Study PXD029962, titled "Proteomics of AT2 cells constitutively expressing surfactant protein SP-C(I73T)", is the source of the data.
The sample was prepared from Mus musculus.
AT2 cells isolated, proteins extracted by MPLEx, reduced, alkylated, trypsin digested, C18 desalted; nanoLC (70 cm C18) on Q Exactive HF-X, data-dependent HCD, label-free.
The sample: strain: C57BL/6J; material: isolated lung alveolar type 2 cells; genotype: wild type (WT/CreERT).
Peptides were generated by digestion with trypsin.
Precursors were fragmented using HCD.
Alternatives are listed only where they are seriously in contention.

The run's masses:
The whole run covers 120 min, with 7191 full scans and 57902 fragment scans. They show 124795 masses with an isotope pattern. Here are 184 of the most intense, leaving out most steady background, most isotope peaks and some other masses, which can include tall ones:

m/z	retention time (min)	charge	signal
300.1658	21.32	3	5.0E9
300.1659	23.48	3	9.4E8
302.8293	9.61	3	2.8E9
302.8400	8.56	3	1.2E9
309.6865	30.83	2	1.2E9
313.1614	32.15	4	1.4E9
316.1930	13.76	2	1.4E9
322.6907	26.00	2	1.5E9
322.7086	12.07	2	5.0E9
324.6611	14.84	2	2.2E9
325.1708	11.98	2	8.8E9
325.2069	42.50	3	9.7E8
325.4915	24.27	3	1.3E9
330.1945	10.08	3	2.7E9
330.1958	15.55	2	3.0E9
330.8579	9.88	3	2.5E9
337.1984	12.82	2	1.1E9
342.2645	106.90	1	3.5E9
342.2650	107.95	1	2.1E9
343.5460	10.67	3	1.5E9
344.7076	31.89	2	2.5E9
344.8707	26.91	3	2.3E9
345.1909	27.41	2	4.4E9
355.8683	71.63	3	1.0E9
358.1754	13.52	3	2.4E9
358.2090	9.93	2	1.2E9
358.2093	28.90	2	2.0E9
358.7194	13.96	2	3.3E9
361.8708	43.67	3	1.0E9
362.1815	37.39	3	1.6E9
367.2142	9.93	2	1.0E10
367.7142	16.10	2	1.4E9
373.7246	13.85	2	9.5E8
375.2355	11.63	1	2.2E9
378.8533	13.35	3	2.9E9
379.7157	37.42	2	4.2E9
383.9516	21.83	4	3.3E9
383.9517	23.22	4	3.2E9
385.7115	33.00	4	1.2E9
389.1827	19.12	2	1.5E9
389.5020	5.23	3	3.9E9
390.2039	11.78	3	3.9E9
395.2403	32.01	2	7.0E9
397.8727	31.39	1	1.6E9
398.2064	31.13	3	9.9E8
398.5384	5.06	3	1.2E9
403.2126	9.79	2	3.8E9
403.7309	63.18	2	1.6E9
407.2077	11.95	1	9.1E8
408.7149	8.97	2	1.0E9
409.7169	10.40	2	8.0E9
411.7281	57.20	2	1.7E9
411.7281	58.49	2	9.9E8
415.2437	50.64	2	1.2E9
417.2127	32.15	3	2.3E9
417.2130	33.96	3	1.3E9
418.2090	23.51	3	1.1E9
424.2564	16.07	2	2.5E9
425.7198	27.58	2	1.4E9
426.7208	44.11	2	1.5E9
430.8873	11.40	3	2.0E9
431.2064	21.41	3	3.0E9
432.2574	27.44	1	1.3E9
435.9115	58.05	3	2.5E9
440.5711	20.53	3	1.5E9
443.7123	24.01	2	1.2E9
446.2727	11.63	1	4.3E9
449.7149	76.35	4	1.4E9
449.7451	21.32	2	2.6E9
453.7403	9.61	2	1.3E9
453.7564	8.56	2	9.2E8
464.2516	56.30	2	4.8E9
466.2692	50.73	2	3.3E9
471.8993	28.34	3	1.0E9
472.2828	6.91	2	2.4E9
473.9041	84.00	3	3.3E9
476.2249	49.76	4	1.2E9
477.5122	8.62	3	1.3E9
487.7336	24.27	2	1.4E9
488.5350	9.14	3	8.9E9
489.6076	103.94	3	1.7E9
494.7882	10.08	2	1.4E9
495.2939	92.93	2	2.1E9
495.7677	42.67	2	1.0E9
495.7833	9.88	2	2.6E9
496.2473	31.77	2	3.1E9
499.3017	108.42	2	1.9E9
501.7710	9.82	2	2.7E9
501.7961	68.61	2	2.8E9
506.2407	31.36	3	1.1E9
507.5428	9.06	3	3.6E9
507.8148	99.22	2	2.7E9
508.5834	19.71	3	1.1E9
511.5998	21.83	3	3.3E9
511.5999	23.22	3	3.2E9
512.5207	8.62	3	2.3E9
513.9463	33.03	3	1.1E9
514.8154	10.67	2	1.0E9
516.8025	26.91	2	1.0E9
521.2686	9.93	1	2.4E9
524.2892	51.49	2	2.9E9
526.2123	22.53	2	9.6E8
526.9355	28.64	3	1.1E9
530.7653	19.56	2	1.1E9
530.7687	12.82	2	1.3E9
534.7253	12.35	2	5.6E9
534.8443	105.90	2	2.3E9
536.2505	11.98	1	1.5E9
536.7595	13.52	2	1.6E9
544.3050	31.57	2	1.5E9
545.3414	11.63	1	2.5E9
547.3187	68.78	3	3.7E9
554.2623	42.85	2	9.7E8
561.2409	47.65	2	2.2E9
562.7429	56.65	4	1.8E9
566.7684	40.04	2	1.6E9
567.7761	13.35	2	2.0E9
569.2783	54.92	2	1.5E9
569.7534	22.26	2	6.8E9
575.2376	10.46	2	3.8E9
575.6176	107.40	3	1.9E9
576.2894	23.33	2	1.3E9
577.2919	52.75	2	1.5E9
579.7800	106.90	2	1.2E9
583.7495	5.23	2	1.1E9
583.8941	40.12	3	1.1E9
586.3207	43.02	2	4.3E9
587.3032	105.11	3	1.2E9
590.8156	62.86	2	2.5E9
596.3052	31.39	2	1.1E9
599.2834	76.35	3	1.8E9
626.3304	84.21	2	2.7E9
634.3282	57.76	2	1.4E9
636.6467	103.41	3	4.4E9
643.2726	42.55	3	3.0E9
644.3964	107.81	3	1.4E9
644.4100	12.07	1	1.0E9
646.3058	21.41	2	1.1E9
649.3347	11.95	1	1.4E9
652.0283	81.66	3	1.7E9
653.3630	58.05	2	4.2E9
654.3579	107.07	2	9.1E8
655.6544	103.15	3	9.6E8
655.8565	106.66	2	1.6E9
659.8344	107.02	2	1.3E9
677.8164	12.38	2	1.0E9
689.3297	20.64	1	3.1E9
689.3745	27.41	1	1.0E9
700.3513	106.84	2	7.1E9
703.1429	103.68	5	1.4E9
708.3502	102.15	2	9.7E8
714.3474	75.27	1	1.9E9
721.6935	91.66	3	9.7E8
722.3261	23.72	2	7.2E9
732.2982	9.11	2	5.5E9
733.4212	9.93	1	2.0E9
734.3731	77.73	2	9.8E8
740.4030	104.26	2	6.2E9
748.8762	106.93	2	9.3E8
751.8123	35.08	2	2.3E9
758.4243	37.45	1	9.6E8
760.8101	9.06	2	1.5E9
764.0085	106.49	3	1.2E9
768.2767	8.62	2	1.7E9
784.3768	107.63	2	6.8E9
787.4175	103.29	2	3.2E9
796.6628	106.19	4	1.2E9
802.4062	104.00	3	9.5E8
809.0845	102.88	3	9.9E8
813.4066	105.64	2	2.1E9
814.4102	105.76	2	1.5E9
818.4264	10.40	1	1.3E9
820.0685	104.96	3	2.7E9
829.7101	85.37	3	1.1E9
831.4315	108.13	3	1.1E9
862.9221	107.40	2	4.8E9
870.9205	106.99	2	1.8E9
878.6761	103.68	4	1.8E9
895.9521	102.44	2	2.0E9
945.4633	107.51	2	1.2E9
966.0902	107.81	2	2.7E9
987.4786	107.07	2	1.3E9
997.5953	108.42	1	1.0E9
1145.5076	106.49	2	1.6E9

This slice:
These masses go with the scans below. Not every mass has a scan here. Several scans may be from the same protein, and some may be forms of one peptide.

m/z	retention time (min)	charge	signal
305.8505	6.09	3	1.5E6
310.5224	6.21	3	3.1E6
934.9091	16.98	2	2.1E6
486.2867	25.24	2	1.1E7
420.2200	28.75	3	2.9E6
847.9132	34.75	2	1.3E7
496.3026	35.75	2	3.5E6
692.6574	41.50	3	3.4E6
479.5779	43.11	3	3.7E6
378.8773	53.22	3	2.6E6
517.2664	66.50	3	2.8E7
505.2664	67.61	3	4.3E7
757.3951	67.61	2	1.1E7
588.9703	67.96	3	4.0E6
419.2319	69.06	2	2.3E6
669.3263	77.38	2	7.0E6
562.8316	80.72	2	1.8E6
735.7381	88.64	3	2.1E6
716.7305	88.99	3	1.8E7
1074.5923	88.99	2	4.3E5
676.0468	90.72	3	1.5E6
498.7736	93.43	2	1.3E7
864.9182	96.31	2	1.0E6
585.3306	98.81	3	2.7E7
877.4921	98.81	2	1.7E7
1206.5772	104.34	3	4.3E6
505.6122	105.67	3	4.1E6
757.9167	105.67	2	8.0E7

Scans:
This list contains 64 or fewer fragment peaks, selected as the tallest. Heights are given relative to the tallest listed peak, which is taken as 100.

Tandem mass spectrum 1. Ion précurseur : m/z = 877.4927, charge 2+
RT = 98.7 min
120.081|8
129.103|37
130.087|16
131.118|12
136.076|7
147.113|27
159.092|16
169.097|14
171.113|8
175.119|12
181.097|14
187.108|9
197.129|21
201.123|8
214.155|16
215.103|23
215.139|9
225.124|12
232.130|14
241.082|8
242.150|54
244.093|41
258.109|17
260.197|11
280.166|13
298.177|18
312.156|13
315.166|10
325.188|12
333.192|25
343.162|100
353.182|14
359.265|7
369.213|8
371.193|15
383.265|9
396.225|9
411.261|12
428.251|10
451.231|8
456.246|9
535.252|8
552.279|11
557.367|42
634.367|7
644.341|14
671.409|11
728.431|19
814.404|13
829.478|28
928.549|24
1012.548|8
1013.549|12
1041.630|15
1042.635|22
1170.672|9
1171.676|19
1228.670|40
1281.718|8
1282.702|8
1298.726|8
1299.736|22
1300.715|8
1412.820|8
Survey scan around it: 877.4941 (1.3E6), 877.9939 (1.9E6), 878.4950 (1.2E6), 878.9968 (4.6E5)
Possible peptides:
* VDQIQEIVTGNPTVIK, high
Protein: Ras GTPase-activating-like protein IQGAP1 (Iqgap1, Q9JKF1)
Fragment annotation: b_3 at 343.162 | y_5 at 557.367 | y_1-H2O at 129.103 | y_8 at 829.478 | y_1 at 147.113 | y_9 at 928.549 | b_2 at 215.103 | y_7 at 728.431 | PTV internal at 298.177 | y_1-NH3 at 130.087 | IQE internal at 371.193 | y_10 at 1041.630 | IQE-H2O internal at 353.182 | PTV-H2O internal at 280.166 | PTVI internal at 411.261 | y_2 at 260.197 | y_6 at 671.409 | a_3 at 315.166 | a_4 at 428.251 | y_11 at 1170.672 | b_4 at 456.246 | a_2 at 187.108 | y_12 at 1298.726 | y_3 at 359.265

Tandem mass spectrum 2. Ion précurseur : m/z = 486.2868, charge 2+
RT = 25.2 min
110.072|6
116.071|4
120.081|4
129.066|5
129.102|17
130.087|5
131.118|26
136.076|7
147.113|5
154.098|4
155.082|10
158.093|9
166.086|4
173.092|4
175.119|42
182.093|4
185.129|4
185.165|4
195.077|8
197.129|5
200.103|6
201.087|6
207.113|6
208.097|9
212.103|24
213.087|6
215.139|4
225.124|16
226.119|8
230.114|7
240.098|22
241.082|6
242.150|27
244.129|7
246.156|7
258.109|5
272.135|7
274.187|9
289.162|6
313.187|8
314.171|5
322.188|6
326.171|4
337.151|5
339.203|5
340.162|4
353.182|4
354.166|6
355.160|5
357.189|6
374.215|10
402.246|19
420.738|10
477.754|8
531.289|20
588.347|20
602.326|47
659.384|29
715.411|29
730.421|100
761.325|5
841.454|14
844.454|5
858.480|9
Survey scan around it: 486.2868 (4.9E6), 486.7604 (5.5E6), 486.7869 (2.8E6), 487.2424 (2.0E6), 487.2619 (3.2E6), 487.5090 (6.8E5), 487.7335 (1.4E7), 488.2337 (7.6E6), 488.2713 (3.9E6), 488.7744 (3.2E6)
Possible peptides:
* IQAATLQAR, high
Protein: Tetratricopeptide repeat protein 39A (Ttc39a, A2ACP1)
Fragment annotation: y_7 at 730.421 | y_1 at 175.119 | y_6 at 659.384 | b_2 at 242.150 | y_5 at 588.347 | b_2-NH3 at 225.124 | y_8-NH3 at 841.454 | AT-H2O internal at 155.082 | y_3 at 374.215 | y_8-H2O^2 at 420.738 | y_8 at 858.480 | y_1-NH3 at 158.093 | AAT-H2O internal at 226.119 | b_3 at 313.187 | AAT internal at 244.129 | y_2 at 246.156 | y_3-NH3 at 357.189 | QA internal at 200.103 | TL-H2O internal at 197.129 | AT internal at 173.092 | TL internal at 215.139
Another precursor seems to contribute: QEIAEINR (2+), giving b_2 at 258.109 | y_2 at 289.162 | y_3 at 402.246 | y_4 at 531.289 | y_5 at 602.326 | y_6 at 715.411 | y_7 at 844.454

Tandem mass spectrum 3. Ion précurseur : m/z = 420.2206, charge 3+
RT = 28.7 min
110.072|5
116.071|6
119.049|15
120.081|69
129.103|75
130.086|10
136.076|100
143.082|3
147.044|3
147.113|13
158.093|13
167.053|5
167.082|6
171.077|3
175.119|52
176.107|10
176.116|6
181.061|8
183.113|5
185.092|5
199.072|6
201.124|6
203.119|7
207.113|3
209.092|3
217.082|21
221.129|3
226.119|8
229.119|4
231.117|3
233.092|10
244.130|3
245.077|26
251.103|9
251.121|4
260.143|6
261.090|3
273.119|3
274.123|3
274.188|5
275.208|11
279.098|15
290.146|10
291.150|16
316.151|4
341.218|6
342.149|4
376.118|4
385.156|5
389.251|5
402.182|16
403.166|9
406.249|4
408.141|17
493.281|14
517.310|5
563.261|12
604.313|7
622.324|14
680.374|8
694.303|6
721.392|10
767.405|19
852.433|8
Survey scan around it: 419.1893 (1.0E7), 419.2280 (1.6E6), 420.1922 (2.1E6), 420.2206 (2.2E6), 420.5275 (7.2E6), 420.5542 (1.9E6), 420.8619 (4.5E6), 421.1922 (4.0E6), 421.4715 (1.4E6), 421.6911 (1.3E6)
Possible peptides:
* FTDKSYQTLR, high
Protein: Probable glutathione peroxidase 8 (Gpx8, Q9D7B7)
Fragment annotation: imm. Y at 136.076 | imm. F at 120.081 | y_1 at 175.119 | y_6 at 767.405 | y_1-NH3 at 158.093 | b_5^2 at 290.146 | y_5 at 680.374 | y_4 at 517.310 | y_3 at 389.251 | a_2 at 221.129
Another precursor seems to contribute: YDEMVESMKK (3+), giving y_1 at 147.113 | y_2 at 275.208 | b_2 at 279.098 | y_3 at 406.249 | b_3 at 408.141 | y_4 at 493.281 | y_5 at 622.324 | y_6 at 721.392 | y_7 at 852.433

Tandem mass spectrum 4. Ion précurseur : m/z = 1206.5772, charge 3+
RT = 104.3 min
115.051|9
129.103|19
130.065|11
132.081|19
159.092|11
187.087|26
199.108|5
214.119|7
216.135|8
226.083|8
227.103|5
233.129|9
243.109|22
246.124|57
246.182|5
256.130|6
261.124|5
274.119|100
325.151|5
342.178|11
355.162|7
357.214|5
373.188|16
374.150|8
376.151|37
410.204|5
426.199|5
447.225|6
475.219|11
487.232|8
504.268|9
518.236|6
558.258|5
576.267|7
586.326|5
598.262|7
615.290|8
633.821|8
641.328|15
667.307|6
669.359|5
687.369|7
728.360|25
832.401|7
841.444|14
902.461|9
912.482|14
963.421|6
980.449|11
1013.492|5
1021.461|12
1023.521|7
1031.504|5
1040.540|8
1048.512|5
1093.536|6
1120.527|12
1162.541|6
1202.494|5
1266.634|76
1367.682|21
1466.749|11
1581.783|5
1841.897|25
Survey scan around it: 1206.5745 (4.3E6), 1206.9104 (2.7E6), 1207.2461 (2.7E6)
Possible peptides:
* SWVNQMESQTGEASKLPYDVTPEQALSHEEVK, high
Protein: Ras GTPase-activating-like protein IQGAP1 (Iqgap1, Q9JKF1)
Fragment annotation: b_2 at 274.119 | y_11 at 1266.634 | a_2 at 246.124 | PYD internal at 376.151 | y_16 at 1841.897 | y_6 at 728.360 | NQ internal at 243.109 | y_12 at 1367.682 | y_1-H2O at 129.103 | b_3 at 373.188 | y_5 at 641.328 | y_8 at 912.482 | y_7 at 841.444 | imm. W at 159.092 | PYDV internal at 475.219 | VNQ internal at 342.178 | y_13 at 1466.749 | y_4 at 504.268 | PY-CO internal at 233.129 | y_11^2 at 633.821 | SK internal at 216.135 | b_4 at 487.232 | NQM internal at 374.150 | b_5 at 615.290 | y_9 at 1040.540 | y_9-NH3 at 1023.521 | b_5-NH3 at 598.262 | PYDVT internal at 576.267 | PEQ internal at 355.162 | VN internal at 214.119 | y_14 at 1581.783 | y_3-H2O at 357.214 | PY internal at 261.124 | TP internal at 199.108 | PE internal at 227.103 | y_2 at 246.182 | PEQA internal at 426.199

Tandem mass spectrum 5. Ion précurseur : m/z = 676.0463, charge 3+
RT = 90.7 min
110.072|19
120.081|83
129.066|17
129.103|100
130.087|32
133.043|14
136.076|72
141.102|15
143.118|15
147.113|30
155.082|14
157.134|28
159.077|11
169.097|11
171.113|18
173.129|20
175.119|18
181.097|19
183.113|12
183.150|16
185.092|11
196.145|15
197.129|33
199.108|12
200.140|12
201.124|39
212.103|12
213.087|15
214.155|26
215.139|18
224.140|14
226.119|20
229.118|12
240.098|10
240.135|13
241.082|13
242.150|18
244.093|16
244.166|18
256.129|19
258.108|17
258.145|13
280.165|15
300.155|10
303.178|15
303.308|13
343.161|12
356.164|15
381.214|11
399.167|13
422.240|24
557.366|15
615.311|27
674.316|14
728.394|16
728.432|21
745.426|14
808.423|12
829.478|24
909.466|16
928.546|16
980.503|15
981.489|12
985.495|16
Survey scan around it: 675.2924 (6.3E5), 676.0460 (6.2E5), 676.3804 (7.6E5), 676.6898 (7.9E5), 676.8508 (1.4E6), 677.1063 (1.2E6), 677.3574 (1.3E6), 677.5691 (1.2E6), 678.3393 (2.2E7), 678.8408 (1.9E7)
Possible peptides:
* [Carbamidomethyl]-SKVDQIQEIVTGNPTVIK, very low
* SK[Carbamidomethyl]VDQIQEIVTGNPTVIK, very low
The peaks do not settle the modification site.
Protein: Ras GTPase-activating-like protein IQGAP1 (Iqgap1, Q9JKF1), if the peptide is right
Fragment annotation, assuming the first: y_1-H2O at 129.103 | y_1-NH3 at 130.087 | y_1 at 147.113 | b_5 at 615.311 | y_8 at 829.478 | y_7 at 728.432 | b_2-NH3 at 256.129 | y_9 at 928.546 | b_8 at 985.495 | b_6 at 728.394 | y_5 at 557.366

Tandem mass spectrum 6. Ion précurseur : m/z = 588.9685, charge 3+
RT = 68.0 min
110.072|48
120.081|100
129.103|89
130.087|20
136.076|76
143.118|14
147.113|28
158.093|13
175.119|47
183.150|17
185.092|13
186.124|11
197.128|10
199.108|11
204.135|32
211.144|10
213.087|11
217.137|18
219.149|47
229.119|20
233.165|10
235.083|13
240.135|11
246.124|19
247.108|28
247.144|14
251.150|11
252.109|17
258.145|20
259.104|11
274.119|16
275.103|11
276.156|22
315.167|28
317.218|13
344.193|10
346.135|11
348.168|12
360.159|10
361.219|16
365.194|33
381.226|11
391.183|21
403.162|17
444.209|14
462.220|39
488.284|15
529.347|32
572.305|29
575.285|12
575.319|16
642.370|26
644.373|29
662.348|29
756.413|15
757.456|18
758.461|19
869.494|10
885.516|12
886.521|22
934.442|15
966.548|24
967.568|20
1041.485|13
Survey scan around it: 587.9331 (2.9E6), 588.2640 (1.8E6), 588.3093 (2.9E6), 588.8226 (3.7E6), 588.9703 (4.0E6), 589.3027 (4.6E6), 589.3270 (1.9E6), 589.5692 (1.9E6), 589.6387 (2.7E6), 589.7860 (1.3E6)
Possible peptides:
* VFINHLDTYSSGNIGK, high
Protein: Adenylate kinase 7 (Ak7, F8WIC0)
Fragment annotation: imm. F at 120.081 | y_1-H2O at 129.103 | imm. Y at 136.076 | imm. H at 110.072 | a_2 at 219.149 | INH internal at 365.194 | y_2 at 204.135 | y_7 at 662.348 | y_1 at 147.113 | y_1-NH3 at 130.087 | y_6 at 575.319 | y_5 at 488.284 | b_2 at 247.144 | y_10 at 1041.485 | y_3 at 317.218 | SSGN internal at 346.135 | y_2-H2O at 186.124 | SGN internal at 259.104

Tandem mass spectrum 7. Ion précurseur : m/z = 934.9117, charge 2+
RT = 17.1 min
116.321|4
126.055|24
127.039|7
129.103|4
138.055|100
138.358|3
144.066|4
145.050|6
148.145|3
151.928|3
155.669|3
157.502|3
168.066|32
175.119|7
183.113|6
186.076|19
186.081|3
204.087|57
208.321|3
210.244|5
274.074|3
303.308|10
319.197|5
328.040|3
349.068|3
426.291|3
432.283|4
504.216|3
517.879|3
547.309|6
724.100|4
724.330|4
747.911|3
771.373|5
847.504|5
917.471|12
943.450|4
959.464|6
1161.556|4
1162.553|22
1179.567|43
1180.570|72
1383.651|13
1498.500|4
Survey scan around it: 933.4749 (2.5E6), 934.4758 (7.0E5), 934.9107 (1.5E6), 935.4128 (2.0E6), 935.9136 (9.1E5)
Possible peptides: none found

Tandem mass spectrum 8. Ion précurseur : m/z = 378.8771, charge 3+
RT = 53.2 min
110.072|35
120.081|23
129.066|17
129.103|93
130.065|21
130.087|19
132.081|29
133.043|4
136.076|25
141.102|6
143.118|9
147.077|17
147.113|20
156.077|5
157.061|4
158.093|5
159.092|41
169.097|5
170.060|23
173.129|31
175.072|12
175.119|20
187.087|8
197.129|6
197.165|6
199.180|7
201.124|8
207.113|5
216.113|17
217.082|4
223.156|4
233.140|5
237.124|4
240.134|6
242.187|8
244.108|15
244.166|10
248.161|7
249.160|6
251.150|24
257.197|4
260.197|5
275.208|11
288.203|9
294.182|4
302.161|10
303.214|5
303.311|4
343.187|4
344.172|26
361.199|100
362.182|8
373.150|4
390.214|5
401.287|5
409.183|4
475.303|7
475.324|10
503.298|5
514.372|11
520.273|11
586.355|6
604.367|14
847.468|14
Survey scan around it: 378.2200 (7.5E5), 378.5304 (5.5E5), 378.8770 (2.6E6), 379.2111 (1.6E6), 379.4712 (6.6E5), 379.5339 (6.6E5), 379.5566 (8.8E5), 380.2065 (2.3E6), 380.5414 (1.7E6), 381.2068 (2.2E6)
Possible peptides:
* SSLGWESLKK, high
Protein: Bifunctional polynucleotide phosphatase/kinase (Pnkp, Q9JLV6)
Fragment annotation: y_1-H2O at 129.103 | imm. W at 159.092 | y_1 at 147.113 | y_1-NH3 at 130.087 | a_2 at 147.077 | y_5 at 604.367 | y_7 at 847.468 | b_2 at 175.072 | y_2 at 275.208 | y_4 at 475.324 | y_5-H2O at 586.355 | b_2-H2O at 157.061 | y_2-H2O at 257.197

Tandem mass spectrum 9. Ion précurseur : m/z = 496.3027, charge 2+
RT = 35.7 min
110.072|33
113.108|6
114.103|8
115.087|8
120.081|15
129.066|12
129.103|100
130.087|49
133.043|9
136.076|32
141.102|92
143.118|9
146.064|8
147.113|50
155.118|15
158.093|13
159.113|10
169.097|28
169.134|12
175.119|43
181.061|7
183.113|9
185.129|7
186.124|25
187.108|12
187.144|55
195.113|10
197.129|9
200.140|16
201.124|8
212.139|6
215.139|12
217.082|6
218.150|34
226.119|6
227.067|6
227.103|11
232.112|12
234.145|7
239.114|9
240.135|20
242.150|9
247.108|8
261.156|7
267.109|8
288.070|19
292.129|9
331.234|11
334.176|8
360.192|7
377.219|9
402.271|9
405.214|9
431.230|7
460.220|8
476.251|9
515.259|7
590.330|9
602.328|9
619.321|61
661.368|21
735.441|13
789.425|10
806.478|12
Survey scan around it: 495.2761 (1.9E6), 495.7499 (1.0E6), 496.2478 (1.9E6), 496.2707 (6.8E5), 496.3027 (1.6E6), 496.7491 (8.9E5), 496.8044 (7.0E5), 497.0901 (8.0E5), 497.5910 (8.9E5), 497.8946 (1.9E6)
Possible peptides:
* K[Carbamidomethyl]AYGLALAK, low
* [Carbamidomethyl]-KAYGLALAK, very low
The peaks do not settle the modification site.
Protein: Transketolase (Tkt, P40142)
Fragment annotation, assuming the first: y_1-H2O at 129.103 | y_1 at 147.113 | y_1-NH3 at 130.087 | y_2 at 218.150 | imm. Y at 136.076 | b_6 at 661.368 | b_2-NH3 at 240.135 | y_2-H2O at 200.140 | y_7 at 735.441 | y_8 at 806.478 | y_3 at 331.234 | AYG internal at 292.129 | GLA internal at 242.150 | b_5 at 590.330 | y_4 at 402.271 | AYGL internal at 405.214 | YGL internal at 334.176 | b_4-NH3 at 460.220 | y_2-NH3 at 201.124

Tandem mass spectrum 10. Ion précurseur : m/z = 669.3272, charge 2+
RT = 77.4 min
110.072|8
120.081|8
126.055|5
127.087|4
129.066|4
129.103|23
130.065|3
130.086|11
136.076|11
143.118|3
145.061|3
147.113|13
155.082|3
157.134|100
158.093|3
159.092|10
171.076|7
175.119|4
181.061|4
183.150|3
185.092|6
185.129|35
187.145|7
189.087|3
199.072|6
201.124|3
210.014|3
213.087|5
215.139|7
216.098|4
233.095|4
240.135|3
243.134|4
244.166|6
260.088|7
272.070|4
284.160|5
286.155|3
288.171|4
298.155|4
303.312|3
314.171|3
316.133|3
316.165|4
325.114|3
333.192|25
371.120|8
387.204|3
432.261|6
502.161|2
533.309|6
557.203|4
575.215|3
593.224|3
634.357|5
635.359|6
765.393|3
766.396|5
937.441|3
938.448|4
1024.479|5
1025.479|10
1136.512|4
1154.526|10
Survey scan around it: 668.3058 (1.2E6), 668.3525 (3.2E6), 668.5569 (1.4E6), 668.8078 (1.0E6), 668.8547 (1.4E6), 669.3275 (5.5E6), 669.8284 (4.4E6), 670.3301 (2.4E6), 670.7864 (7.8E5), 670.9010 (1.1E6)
Possible peptides:
* ALESGDMTTVWK, high
Protein: Ras GTPase-activating-like protein IQGAP1 (Iqgap1, Q9JKF1)
Fragment annotation: a_2 at 157.134 | b_2 at 185.129 | y_2 at 333.192 | y_1-H2O at 129.103 | y_1 at 147.113 | y_1-NH3 at 130.086 | imm. W at 159.092 | LE-CO internal at 215.139 | SGD internal at 260.088 | y_4 at 533.309 | y_3 at 432.261 | y_5 at 634.357 | y_9 at 1024.479 | LE internal at 243.134 | y_2-NH3 at 316.165 | MT internal at 233.095 | TV internal at 201.124 | y_8 at 937.441 | y_6 at 765.393 | b_3 at 314.171 | TVW internal at 387.204 | VW internal at 286.155 | SG internal at 145.061

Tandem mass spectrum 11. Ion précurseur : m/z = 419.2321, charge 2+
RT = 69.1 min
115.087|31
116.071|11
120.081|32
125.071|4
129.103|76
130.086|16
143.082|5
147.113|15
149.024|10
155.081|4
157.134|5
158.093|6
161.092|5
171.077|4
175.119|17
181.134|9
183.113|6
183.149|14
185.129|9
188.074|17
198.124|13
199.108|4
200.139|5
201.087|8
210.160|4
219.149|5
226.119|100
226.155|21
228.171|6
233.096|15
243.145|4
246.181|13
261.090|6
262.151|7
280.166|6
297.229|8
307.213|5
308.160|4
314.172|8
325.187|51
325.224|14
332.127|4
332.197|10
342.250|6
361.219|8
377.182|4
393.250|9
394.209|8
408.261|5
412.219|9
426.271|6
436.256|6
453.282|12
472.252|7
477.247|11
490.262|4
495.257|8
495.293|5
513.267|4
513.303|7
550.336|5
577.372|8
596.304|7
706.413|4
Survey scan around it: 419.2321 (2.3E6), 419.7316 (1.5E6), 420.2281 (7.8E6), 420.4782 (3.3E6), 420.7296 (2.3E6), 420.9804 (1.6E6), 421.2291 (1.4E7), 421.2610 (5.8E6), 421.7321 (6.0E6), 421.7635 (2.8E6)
Possible peptides:
* MEALFVK, high
Protein: Adenylate kinase 7 (Ak7, F8WIC0)
Fragment annotation: y_1-H2O at 129.103 | imm. F at 120.081 | y_1-NH3 at 130.086 | y_1 at 147.113 | a_2 at 233.096 | y_2 at 246.181 | y_3 at 393.250 | y_5 at 577.372 | y_2-H2O at 228.171 | b_2 at 261.090 | y_6 at 706.413 | b_3 at 332.127

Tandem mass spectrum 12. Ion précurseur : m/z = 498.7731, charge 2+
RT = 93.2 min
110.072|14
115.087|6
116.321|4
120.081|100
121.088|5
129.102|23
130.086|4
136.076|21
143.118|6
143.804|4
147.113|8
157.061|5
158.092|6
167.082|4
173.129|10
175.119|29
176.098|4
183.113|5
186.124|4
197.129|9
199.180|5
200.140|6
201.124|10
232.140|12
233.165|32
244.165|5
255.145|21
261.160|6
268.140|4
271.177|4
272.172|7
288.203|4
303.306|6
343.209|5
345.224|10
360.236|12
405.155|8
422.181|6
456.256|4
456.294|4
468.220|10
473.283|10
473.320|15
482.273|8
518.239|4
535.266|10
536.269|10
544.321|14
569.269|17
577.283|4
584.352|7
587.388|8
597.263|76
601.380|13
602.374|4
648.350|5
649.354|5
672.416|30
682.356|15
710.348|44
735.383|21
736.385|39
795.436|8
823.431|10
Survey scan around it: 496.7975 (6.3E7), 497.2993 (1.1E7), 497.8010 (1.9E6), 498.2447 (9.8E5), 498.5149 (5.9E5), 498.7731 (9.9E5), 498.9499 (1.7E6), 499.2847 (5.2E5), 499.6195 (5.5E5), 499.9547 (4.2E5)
Possible peptides:
* FLSILC[Carbamidomethyl]SR with an M+1 precursor, fairly high
Protein: Annexin A4 (Anxa4, P97429)
Fragment annotation: imm. F at 120.081 | y_6 isotope at 736.385 | a_2 at 233.165 | y_1 at 175.119 | y_6 at 735.383 | y_4 isotope at 536.269 | y_4 at 535.266 | y_3-NH3 at 405.155 | b_2 at 261.160 | y_1-NH3 at 158.092 | y_3 at 422.181 | y_5 isotope at 649.354 | y_5 at 648.350 | y_4-NH3 at 518.239

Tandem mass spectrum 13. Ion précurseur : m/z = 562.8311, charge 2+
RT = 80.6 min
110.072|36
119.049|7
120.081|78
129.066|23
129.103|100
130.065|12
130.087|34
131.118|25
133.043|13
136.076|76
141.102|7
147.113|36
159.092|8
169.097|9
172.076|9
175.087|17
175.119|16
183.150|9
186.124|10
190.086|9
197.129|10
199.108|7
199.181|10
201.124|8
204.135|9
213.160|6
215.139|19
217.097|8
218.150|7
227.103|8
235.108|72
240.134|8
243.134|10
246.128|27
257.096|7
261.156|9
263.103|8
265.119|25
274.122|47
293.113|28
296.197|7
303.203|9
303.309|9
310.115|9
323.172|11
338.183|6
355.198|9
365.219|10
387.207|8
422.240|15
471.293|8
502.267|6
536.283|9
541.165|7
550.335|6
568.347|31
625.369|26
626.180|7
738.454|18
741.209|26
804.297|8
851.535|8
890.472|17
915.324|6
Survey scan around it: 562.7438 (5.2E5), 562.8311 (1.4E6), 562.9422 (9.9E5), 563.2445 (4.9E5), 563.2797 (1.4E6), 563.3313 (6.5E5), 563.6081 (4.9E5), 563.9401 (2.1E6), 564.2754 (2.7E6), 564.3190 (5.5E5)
Possible peptides:
* IC[Carbamidomethyl]ILGPPAVGK, high
Protein: Adenylate kinase 7 (Ak7, F8WIC0)
Fragment annotation: y_1-H2O at 129.103 | b_2 at 274.122 | y_1 at 147.113 | y_1-NH3 at 130.087 | y_6 at 568.347 | a_2 at 246.128 | y_7 at 625.369 | y_8 at 738.454 | PPAVG internal at 422.240 | imm. C(cam) at 133.043 | GPPA internal at 323.172 | LGPP internal at 365.219 | y_2-H2O at 186.124 | y_2 at 204.135 | y_3 at 303.203 | y_9 at 851.535 | b_3 at 387.207 | y_5 at 471.293

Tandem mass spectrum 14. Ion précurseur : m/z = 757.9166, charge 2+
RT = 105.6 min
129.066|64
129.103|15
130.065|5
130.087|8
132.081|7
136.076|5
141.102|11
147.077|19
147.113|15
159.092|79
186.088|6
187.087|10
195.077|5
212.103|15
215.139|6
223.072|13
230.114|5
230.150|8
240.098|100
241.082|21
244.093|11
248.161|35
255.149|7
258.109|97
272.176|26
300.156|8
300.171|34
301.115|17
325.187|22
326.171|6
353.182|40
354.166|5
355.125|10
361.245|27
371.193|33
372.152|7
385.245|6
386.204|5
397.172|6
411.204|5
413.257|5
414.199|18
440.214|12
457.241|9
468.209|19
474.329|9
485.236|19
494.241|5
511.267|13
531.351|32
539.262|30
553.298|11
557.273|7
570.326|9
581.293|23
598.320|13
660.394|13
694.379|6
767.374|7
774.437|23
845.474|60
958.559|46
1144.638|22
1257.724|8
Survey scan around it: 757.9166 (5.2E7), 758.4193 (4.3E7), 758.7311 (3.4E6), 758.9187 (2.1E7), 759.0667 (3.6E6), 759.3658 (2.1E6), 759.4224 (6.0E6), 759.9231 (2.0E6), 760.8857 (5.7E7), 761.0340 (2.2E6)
Possible peptides:
* EQLWLANEGLITK, high
Protein: Ras GTPase-activating-like protein IQGAP1 (Iqgap1, Q9JKF1)
Fragment annotation: b_2-H2O at 240.098 | b_2 at 258.109 | imm. W at 159.092 | y_8 at 845.474 | y_9 at 958.559 | b_3-H2O at 353.182 | y_2 at 248.161 | LW internal at 300.171 | b_3 at 371.193 | y_5 at 531.351 | b_4-H2O at 539.262 | y_3 at 361.245 | LW-CO internal at 272.176 | y_7 at 774.437 | y_10 at 1144.638 | b_2-NH3 at 241.082 | NEGL internal at 414.199 | NEG internal at 301.115 | y_1 at 147.113 | y_1-H2O at 129.103 | y_6 at 660.394 | NE internal at 244.093 | y_4 at 474.329 | y_11 at 1257.724 | y_2-H2O at 230.150 | y_1-NH3 at 130.087 | EGL internal at 300.156 | ANEG internal at 372.152 | b_4 at 557.273 | AN internal at 186.088 | GLIT internal at 385.245 | IT internal at 215.139 | LWL internal at 413.257 | b_3-NH3 at 354.166 | a_2 at 230.114

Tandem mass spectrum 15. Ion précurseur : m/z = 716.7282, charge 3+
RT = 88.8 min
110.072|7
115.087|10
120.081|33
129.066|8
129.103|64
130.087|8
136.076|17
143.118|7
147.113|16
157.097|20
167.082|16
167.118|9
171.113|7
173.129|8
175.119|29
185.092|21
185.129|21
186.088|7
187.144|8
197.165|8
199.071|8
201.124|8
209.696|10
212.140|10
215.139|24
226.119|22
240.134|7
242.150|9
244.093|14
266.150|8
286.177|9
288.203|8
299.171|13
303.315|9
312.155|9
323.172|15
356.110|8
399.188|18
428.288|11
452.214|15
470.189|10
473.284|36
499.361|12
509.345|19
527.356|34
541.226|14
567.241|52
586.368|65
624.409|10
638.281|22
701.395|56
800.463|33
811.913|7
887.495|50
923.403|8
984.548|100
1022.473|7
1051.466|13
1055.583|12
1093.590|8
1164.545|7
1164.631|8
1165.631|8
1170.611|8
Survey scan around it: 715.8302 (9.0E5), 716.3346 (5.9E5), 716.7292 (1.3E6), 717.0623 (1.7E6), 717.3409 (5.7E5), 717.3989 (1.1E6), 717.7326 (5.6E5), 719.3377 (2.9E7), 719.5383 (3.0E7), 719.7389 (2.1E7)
Possible peptides:
* KILATPPQEDAPSVDIANIR, high
Protein: Transketolase (Tkt, P40142)
Fragment annotation: y_9 at 984.548 | y_5 at 586.368 | y_6 at 701.395 | PPQED internal at 567.241 | y_8 at 887.495 | y_4 at 473.284 | b_5 at 527.356 | y_7 at 800.463 | y_1 at 175.119 | PPQEDA internal at 638.281 | PQ internal at 226.119 | LA internal at 185.129 | PS internal at 185.092 | PS-CO internal at 157.097 | b_5-H2O at 509.345 | PSVD internal at 399.188 | PS-H2O internal at 167.082 | PPQE internal at 452.214 | PPQ internal at 323.172 | PQEDA internal at 541.226 | IAN internal at 299.171 | y_10 at 1055.583 | a_5 at 499.361 | b_6 at 624.409 | PQED internal at 470.189 | LAT internal at 286.177 | y_2 at 288.203 | b_10 at 1093.590 | b_11 isotope at 1165.631 | y_11 at 1170.611 | b_11 at 1164.631 | AN internal at 186.088

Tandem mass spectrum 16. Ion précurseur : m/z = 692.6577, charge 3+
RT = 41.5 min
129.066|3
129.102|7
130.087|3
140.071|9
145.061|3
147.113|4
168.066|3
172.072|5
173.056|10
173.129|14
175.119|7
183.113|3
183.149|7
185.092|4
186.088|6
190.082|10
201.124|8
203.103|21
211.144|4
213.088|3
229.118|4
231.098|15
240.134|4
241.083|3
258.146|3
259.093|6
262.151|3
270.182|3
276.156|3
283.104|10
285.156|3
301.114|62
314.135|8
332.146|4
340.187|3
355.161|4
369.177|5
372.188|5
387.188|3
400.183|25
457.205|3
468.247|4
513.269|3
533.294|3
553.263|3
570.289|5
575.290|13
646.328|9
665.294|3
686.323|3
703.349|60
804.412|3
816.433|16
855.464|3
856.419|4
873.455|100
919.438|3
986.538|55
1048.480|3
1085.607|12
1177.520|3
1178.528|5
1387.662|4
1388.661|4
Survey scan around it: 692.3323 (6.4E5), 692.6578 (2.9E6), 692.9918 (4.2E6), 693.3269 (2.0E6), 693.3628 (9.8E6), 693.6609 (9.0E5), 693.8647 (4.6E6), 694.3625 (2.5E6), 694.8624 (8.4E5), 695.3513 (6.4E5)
Possible peptides:
* TETVEEPLEEDEAAKEEK, fairly high
Protein: Endoplasmin (Hsp90b1, P08113)
Fragment annotation: y_3^2 at 203.103 | b_2 at 231.098 | b_3-H2O at 314.135 | y_1-H2O at 129.102 | y_10 isotope at 1178.528 | b_3 at 332.146 | y_12 isotope at 1388.661 | y_12 at 1387.662 | y_1 at 147.113 | y_3-H2O at 387.188 | y_10 at 1177.520 | y_9 at 1048.480 | b_2-H2O at 213.088 | y_2-H2O at 258.146 | y_1-NH3 at 130.087 | y_8 at 919.438 | y_4 at 533.294 | y_7 at 804.412 | y_2 at 276.156
Another precursor seems to contribute: DGQVIGIGAGQQSR (2+), giving b_2 at 173.056 | y_1 at 175.119 | y_2 at 262.151 | b_3 at 301.114 | b_4 at 400.183 | b_5 at 513.269 | b_6 at 570.289 | y_5 at 575.290 | y_6 at 646.328 | y_7 at 703.349 | y_8 at 816.433 | y_9 at 873.455 | y_10 at 986.538 | y_11 at 1085.607

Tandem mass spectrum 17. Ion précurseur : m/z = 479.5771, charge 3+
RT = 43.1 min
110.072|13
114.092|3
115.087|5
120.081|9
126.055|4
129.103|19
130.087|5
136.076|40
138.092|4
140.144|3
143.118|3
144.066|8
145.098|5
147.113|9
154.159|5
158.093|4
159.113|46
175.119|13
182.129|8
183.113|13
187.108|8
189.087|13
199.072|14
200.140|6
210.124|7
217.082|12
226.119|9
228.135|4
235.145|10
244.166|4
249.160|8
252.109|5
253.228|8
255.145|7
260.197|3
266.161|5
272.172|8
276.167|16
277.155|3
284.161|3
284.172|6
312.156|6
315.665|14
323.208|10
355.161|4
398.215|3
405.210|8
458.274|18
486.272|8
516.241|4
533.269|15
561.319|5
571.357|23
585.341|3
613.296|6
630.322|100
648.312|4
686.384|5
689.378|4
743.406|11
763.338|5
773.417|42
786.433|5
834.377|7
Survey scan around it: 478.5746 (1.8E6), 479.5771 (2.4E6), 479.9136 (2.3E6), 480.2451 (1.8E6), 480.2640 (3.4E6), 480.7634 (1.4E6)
Possible peptides:
* QVLYVADSYNHK, high
Protein: NHL repeat-containing protein 2 (Nhlrc2, Q8BZW8)
Fragment annotation: imm. Y at 136.076 | y_1-H2O at 129.103 | imm. H at 110.072 | b_3-H2O at 323.208 | y_1 at 147.113 | b_4-H2O at 486.272 | b_2-H2O at 210.124 | y_7 at 834.377 | a_2 at 200.140 | y_2 at 284.172 | y_6 at 763.338 | y_1-NH3 at 130.087 | y_2-H2O at 266.161 | y_5 at 648.312 | b_2 at 228.135 | b_5-H2O at 585.341 | y_3 at 398.215
Another precursor seems to contribute: SVSDLSVPR (2+), giving y_1 at 175.119 | b_2 at 187.108 | y_2 at 272.172 | y_4 at 458.274 | y_5 at 571.357 | y_6 at 686.384 | y_7 at 773.417

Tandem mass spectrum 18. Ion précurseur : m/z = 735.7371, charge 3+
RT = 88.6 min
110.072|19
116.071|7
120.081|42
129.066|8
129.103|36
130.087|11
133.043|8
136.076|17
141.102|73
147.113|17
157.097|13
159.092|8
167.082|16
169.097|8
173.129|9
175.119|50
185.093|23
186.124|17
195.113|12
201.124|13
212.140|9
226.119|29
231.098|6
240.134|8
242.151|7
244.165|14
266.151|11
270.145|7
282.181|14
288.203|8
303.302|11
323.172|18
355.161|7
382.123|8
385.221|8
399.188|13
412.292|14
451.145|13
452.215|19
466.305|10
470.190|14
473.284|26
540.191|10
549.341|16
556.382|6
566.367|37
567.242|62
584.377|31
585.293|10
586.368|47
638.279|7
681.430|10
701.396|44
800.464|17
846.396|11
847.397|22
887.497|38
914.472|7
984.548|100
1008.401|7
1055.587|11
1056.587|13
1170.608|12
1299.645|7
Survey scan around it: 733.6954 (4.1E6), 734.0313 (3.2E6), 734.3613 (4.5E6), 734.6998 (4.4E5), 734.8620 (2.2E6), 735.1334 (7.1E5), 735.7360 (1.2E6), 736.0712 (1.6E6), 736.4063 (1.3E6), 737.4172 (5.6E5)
Relative to scan 15, the neutral mass is about 57.03 Da heavier. Recurring here: scan 15's y_4, y_5, y_6, y_7, y_8, y_9, y_10 and y_11. Moved by the same mass: that scan's b_5 to 584.377, b_6 to 681.430.
Possible peptides:
* [Carbamidomethyl]-KILATPPQEDAPSVDIANIR, fairly high
* K[Carbamidomethyl]ILATPPQEDAPSVDIANIR, very low
The peaks do not settle the modification site.
Protein: Transketolase (Tkt, P40142)
Fragment annotation, assuming the first: y_9 at 984.548 | b_2-H2O^2 at 141.102 | PPQED internal at 567.242 | y_1 at 175.119 | y_5 at 586.368 | y_6 at 701.396 | y_8 at 887.497 | b_5-H2O at 566.367 | b_5 at 584.377 | PQ internal at 226.119 | y_4 at 473.284 | PS internal at 185.093 | PPQE internal at 452.215 | PPQ internal at 323.172 | b_1 at 186.124 | y_7 at 800.464 | PS-H2O internal at 167.082 | b_2-NH3 at 282.181 | b_3 at 412.292 | PQED internal at 470.190 | y_10 isotope at 1056.587 | PS-CO internal at 157.097 | PSVD internal at 399.188 | PP internal at 195.113 | y_11 at 1170.608 | y_10 at 1055.587 | b_4-NH3 at 466.305 | b_6 at 681.430 | y_3-NH3 at 385.221 | y_2 at 288.203 | AP internal at 169.097 | PPQEDA internal at 638.279 | y_12 at 1299.645 | ATP internal at 270.145 | PQE internal at 355.161 | a_5 at 556.382

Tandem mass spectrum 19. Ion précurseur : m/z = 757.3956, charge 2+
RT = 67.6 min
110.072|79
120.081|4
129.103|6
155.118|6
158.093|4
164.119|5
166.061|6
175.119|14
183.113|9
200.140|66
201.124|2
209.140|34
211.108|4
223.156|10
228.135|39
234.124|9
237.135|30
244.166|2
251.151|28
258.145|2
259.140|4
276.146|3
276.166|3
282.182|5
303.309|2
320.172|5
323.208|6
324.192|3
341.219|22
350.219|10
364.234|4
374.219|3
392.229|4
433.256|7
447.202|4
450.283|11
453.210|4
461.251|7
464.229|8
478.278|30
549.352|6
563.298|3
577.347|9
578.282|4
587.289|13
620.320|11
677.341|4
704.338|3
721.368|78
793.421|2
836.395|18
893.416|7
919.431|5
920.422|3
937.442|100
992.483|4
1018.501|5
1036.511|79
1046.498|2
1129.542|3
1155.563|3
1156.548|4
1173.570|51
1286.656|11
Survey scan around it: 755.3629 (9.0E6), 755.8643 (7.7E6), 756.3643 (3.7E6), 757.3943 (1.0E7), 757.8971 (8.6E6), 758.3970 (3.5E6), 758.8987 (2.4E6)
Possible peptides:
* NLLHVTDTGVGMTR, high
Protein: Endoplasmin (Hsp90b1, P08113)
Fragment annotation: y_9 at 937.442 | imm. H at 110.072 | y_10 at 1036.511 | y_7 at 721.368 | a_2 at 200.140 | y_11 at 1173.570 | b_2 at 228.135 | HV-CO internal at 209.140 | HV internal at 237.135 | b_4 at 478.278 | LH internal at 251.151 | b_3 at 341.219 | y_8 at 836.395 | y_1 at 175.119 | y_11^2 at 587.289 | y_12 at 1286.656 | a_4 at 450.283 | y_6 at 620.320 | LHV internal at 350.219 | LH-CO internal at 223.156 | VT-H2O internal at 183.113 | b_5 at 577.347 | y_4 at 464.229 | b_4-NH3 at 461.251 | a_5 at 549.352 | b_3-H2O at 323.208 | y_9-H2O at 919.431 | y_10-H2O at 1018.501 | y_2-NH3 at 259.140 | b_2-NH3 at 211.108 | y_1-NH3 at 158.093 | y_11-NH3 at 1156.548 | LLH internal at 364.234 | y_4-NH3 at 447.202 | y_11-H2O^2 at 578.282 | HVTD internal at 453.210 | b_3-NH3 at 324.192 | y_5 at 563.298 | y_9-NH3 at 920.422 | y_7-NH3 at 704.338 | y_2 at 276.166 | y_11-H2O at 1155.563 | VT internal at 201.124 | b_7 at 793.421 | TGV internal at 258.145

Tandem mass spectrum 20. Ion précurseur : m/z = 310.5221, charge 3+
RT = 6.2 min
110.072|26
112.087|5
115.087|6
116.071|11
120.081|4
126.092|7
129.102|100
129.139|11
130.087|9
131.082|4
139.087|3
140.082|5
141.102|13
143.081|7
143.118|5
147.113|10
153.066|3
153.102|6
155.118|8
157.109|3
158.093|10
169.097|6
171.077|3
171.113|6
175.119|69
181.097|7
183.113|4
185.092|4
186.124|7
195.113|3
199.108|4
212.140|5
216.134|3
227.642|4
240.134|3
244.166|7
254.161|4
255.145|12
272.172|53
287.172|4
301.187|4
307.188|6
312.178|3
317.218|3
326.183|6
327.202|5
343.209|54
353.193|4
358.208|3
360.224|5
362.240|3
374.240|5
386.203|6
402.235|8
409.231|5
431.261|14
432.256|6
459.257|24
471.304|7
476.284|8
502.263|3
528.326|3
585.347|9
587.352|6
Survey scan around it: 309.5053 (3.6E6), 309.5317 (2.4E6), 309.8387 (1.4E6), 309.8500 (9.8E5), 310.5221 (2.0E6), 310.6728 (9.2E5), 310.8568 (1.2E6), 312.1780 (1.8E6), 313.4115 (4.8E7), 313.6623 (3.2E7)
Possible peptides: no confident match

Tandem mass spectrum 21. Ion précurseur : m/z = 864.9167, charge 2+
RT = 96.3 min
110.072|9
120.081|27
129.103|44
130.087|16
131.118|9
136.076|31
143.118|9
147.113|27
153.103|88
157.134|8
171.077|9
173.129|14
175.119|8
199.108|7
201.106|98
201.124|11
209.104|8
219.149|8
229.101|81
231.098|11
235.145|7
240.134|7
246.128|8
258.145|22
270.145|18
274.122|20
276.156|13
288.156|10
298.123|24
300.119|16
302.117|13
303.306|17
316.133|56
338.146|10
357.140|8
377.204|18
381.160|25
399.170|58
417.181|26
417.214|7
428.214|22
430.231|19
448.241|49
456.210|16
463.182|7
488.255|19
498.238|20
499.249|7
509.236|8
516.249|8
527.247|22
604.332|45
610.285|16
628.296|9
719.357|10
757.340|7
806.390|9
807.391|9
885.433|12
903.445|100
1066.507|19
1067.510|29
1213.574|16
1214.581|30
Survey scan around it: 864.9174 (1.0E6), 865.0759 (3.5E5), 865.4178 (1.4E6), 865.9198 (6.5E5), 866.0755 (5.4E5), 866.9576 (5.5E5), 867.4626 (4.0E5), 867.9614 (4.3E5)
Possible peptides:
* PMSTVFYPSDGVATEK, high
Protein: Transketolase (Tkt, P40142)
Fragment annotation: y_9 at 903.445 | a_2 at 201.106 | b_2 at 229.101 | b_4-H2O at 399.170 | b_3 at 316.133 | y_4 at 448.241 | y_6 at 604.332 | y_1-H2O at 129.103 | imm. Y at 136.076 | y_1 at 147.113 | imm. F at 120.081 | b_4 at 417.181 | b_3-H2O at 298.123 | PSDGVA internal at 527.247 | y_2-H2O at 258.145 | b_5-H2O at 498.238 | y_10 at 1066.507 | a_5 at 488.255 | y_4-H2O at 430.231 | y_3 at 377.204 | STV-H2O internal at 270.145 | PSDGV internal at 456.210 | y_1-NH3 at 130.087 | PSD internal at 300.119 | y_11 at 1213.574 | TV-CO internal at 173.129 | y_2 at 276.156 | y_9-H2O at 885.433 | TE internal at 231.098 | TV internal at 201.124 | STV internal at 288.156 | y_7 at 719.357 | y_8 isotope at 807.391 | y_8 at 806.390 | PSDG internal at 357.140 | b_5 at 516.249 | YPSD internal at 463.182

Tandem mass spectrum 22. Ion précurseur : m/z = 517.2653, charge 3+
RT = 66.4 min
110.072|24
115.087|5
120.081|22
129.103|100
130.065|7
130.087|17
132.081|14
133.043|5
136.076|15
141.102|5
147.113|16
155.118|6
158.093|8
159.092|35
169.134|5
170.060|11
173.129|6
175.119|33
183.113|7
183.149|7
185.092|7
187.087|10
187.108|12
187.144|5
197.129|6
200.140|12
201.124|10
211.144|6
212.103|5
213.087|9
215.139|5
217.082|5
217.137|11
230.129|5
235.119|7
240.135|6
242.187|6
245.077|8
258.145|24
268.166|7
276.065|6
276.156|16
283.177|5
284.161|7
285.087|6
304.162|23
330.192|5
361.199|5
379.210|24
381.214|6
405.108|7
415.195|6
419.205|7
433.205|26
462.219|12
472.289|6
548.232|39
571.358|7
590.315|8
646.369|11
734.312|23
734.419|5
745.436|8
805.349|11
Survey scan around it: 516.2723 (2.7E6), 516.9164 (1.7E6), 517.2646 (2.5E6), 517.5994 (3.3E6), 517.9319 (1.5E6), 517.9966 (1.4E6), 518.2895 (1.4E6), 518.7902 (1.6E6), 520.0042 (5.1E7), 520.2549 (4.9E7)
Possible peptides:
* LQHPLGVAWDEER, high
Protein: NHL repeat-containing protein 2 (Nhlrc2, Q8BZW8)
Fragment annotation: y_4 at 548.232 | imm. W at 159.092 | y_1 at 175.119 | y_3 at 433.205 | b_3 at 379.210 | imm. H at 110.072 | y_2 at 304.162 | y_5 at 734.312 | y_6 at 805.349 | b_6 at 646.369 | y_1-NH3 at 158.093 | b_7 at 745.436 | PLG internal at 268.166 | y_3-H2O at 415.195 | b_3-H2O at 361.199

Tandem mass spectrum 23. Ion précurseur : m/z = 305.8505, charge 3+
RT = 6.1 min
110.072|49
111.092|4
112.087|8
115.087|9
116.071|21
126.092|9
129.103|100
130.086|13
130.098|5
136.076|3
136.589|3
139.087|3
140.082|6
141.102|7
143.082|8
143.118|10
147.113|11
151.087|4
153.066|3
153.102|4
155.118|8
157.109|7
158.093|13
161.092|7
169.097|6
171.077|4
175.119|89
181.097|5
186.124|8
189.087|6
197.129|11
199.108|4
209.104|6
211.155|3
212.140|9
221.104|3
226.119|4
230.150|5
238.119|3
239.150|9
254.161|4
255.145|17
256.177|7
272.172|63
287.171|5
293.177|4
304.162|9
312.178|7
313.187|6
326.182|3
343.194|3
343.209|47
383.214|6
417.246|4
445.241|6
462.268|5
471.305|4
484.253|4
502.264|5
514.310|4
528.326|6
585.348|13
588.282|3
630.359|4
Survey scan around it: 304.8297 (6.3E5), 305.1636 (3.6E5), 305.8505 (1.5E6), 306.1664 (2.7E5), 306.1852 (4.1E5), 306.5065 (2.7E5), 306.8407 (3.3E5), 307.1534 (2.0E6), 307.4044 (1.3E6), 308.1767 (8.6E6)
Possible peptides:
* K[Methyl]STGGKAPR, medium
Protein: Histone H3.1 (H3c1, P68433) (or a close relative), if the peptide is right
Fragment annotation: y_1 at 175.119 | y_2 at 272.172 | y_3 at 343.209 | y_2-NH3 at 255.145 | y_1-NH3 at 158.093 | y_6 at 585.348 | b_2-H2O at 212.140 | imm. R-NH3 at 112.087 | GK internal at 186.124 | AP-CO internal at 141.102 | y_1-H2O at 157.109 | ST-CO internal at 161.092 | y_5 at 528.326 | ST internal at 189.087 | AP internal at 169.097 | b_3-H2O at 313.187 | b_5 at 445.241 | b_2 at 230.150 | b_6^2 at 287.171 | y_4 at 471.305 | a_5 at 417.246 | y_6^2 at 293.177 | ST-H2O internal at 171.077 | y_2-H2O at 254.161 | y_2^2 at 136.589 | y_3-NH3 at 326.182

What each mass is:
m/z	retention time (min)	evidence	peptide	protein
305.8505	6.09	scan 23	K[Methyl]STGGKAPR (uncertain)	H3c1 (or a close relative), if the peptide is right
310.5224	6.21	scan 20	not assigned	-
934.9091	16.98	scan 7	not assigned	-
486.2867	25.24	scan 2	IQAATLQAR	Ttc39a
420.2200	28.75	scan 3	FTDKSYQTLR	Gpx8
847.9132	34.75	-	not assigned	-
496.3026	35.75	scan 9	K[Carbamidomethyl]AYGLALAK (site uncertain)	Tkt
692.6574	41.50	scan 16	TETVEEPLEEDEAAKEEK	Hsp90b1
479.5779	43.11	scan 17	QVLYVADSYNHK	Nhlrc2
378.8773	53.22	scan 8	SSLGWESLKK	Pnkp
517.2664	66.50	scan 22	LQHPLGVAWDEER	Nhlrc2
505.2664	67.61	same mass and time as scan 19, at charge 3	NLLHVTDTGVGMTR	Hsp90b1
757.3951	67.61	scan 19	NLLHVTDTGVGMTR	Hsp90b1
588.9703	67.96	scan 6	VFINHLDTYSSGNIGK	Ak7
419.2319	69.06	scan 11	MEALFVK	Ak7
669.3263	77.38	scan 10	ALESGDMTTVWK	Iqgap1
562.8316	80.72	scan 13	IC[Carbamidomethyl]ILGPPAVGK	Ak7
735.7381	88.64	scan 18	[Carbamidomethyl]-KILATPPQEDAPSVDIANIR (site uncertain)	Tkt
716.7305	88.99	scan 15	KILATPPQEDAPSVDIANIR	Tkt
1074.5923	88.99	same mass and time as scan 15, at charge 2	KILATPPQEDAPSVDIANIR	Tkt
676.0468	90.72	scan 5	[Carbamidomethyl]-SKVDQIQEIVTGNPTVIK (only a guess)	Iqgap1, if the peptide is right
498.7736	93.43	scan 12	FLSILC[Carbamidomethyl]SR with an M+1 precursor	Anxa4
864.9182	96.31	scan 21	PMSTVFYPSDGVATEK	Tkt
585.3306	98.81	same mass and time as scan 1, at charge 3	VDQIQEIVTGNPTVIK	Iqgap1
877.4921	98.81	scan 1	VDQIQEIVTGNPTVIK	Iqgap1
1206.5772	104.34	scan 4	SWVNQMESQTGEASKLPYDVTPEQALSHEEVK	Iqgap1
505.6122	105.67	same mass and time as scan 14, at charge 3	EQLWLANEGLITK	Iqgap1
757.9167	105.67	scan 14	EQLWLANEGLITK	Iqgap1

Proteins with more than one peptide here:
- Scans 1, 4, 10 and 14: 4 peptides of Ras GTPase-activating-like protein IQGAP1 (Iqgap1, Q9JKF1). These scans cover residues 466-477, 739-751, 1038-1053 and 1097-1128 of its 1657 residues. Scan 5 may belong here too.
- Scans 6, 11 and 13: 3 peptides of Adenylate kinase 7 (Ak7, F8WIC0). These scans cover residues 19-34, 329-335 and 370-380 of its 723 residues.
- Scans 9, 15, 18 and 21: 3 peptides of Transketolase (Tkt, P40142). These scans cover residues 283-302, 319-327 and 441-456 of its 623 residues.
- Scans 16 and 19: 2 peptides of Endoplasmin (Hsp90b1, P08113). These scans cover residues 143-156 and 286-303 of its 802 residues.
- Scans 17 and 22: 2 peptides of NHL repeat-containing protein 2 (Nhlrc2, Q8BZW8). These scans cover residues 474-498 of its 725 residues.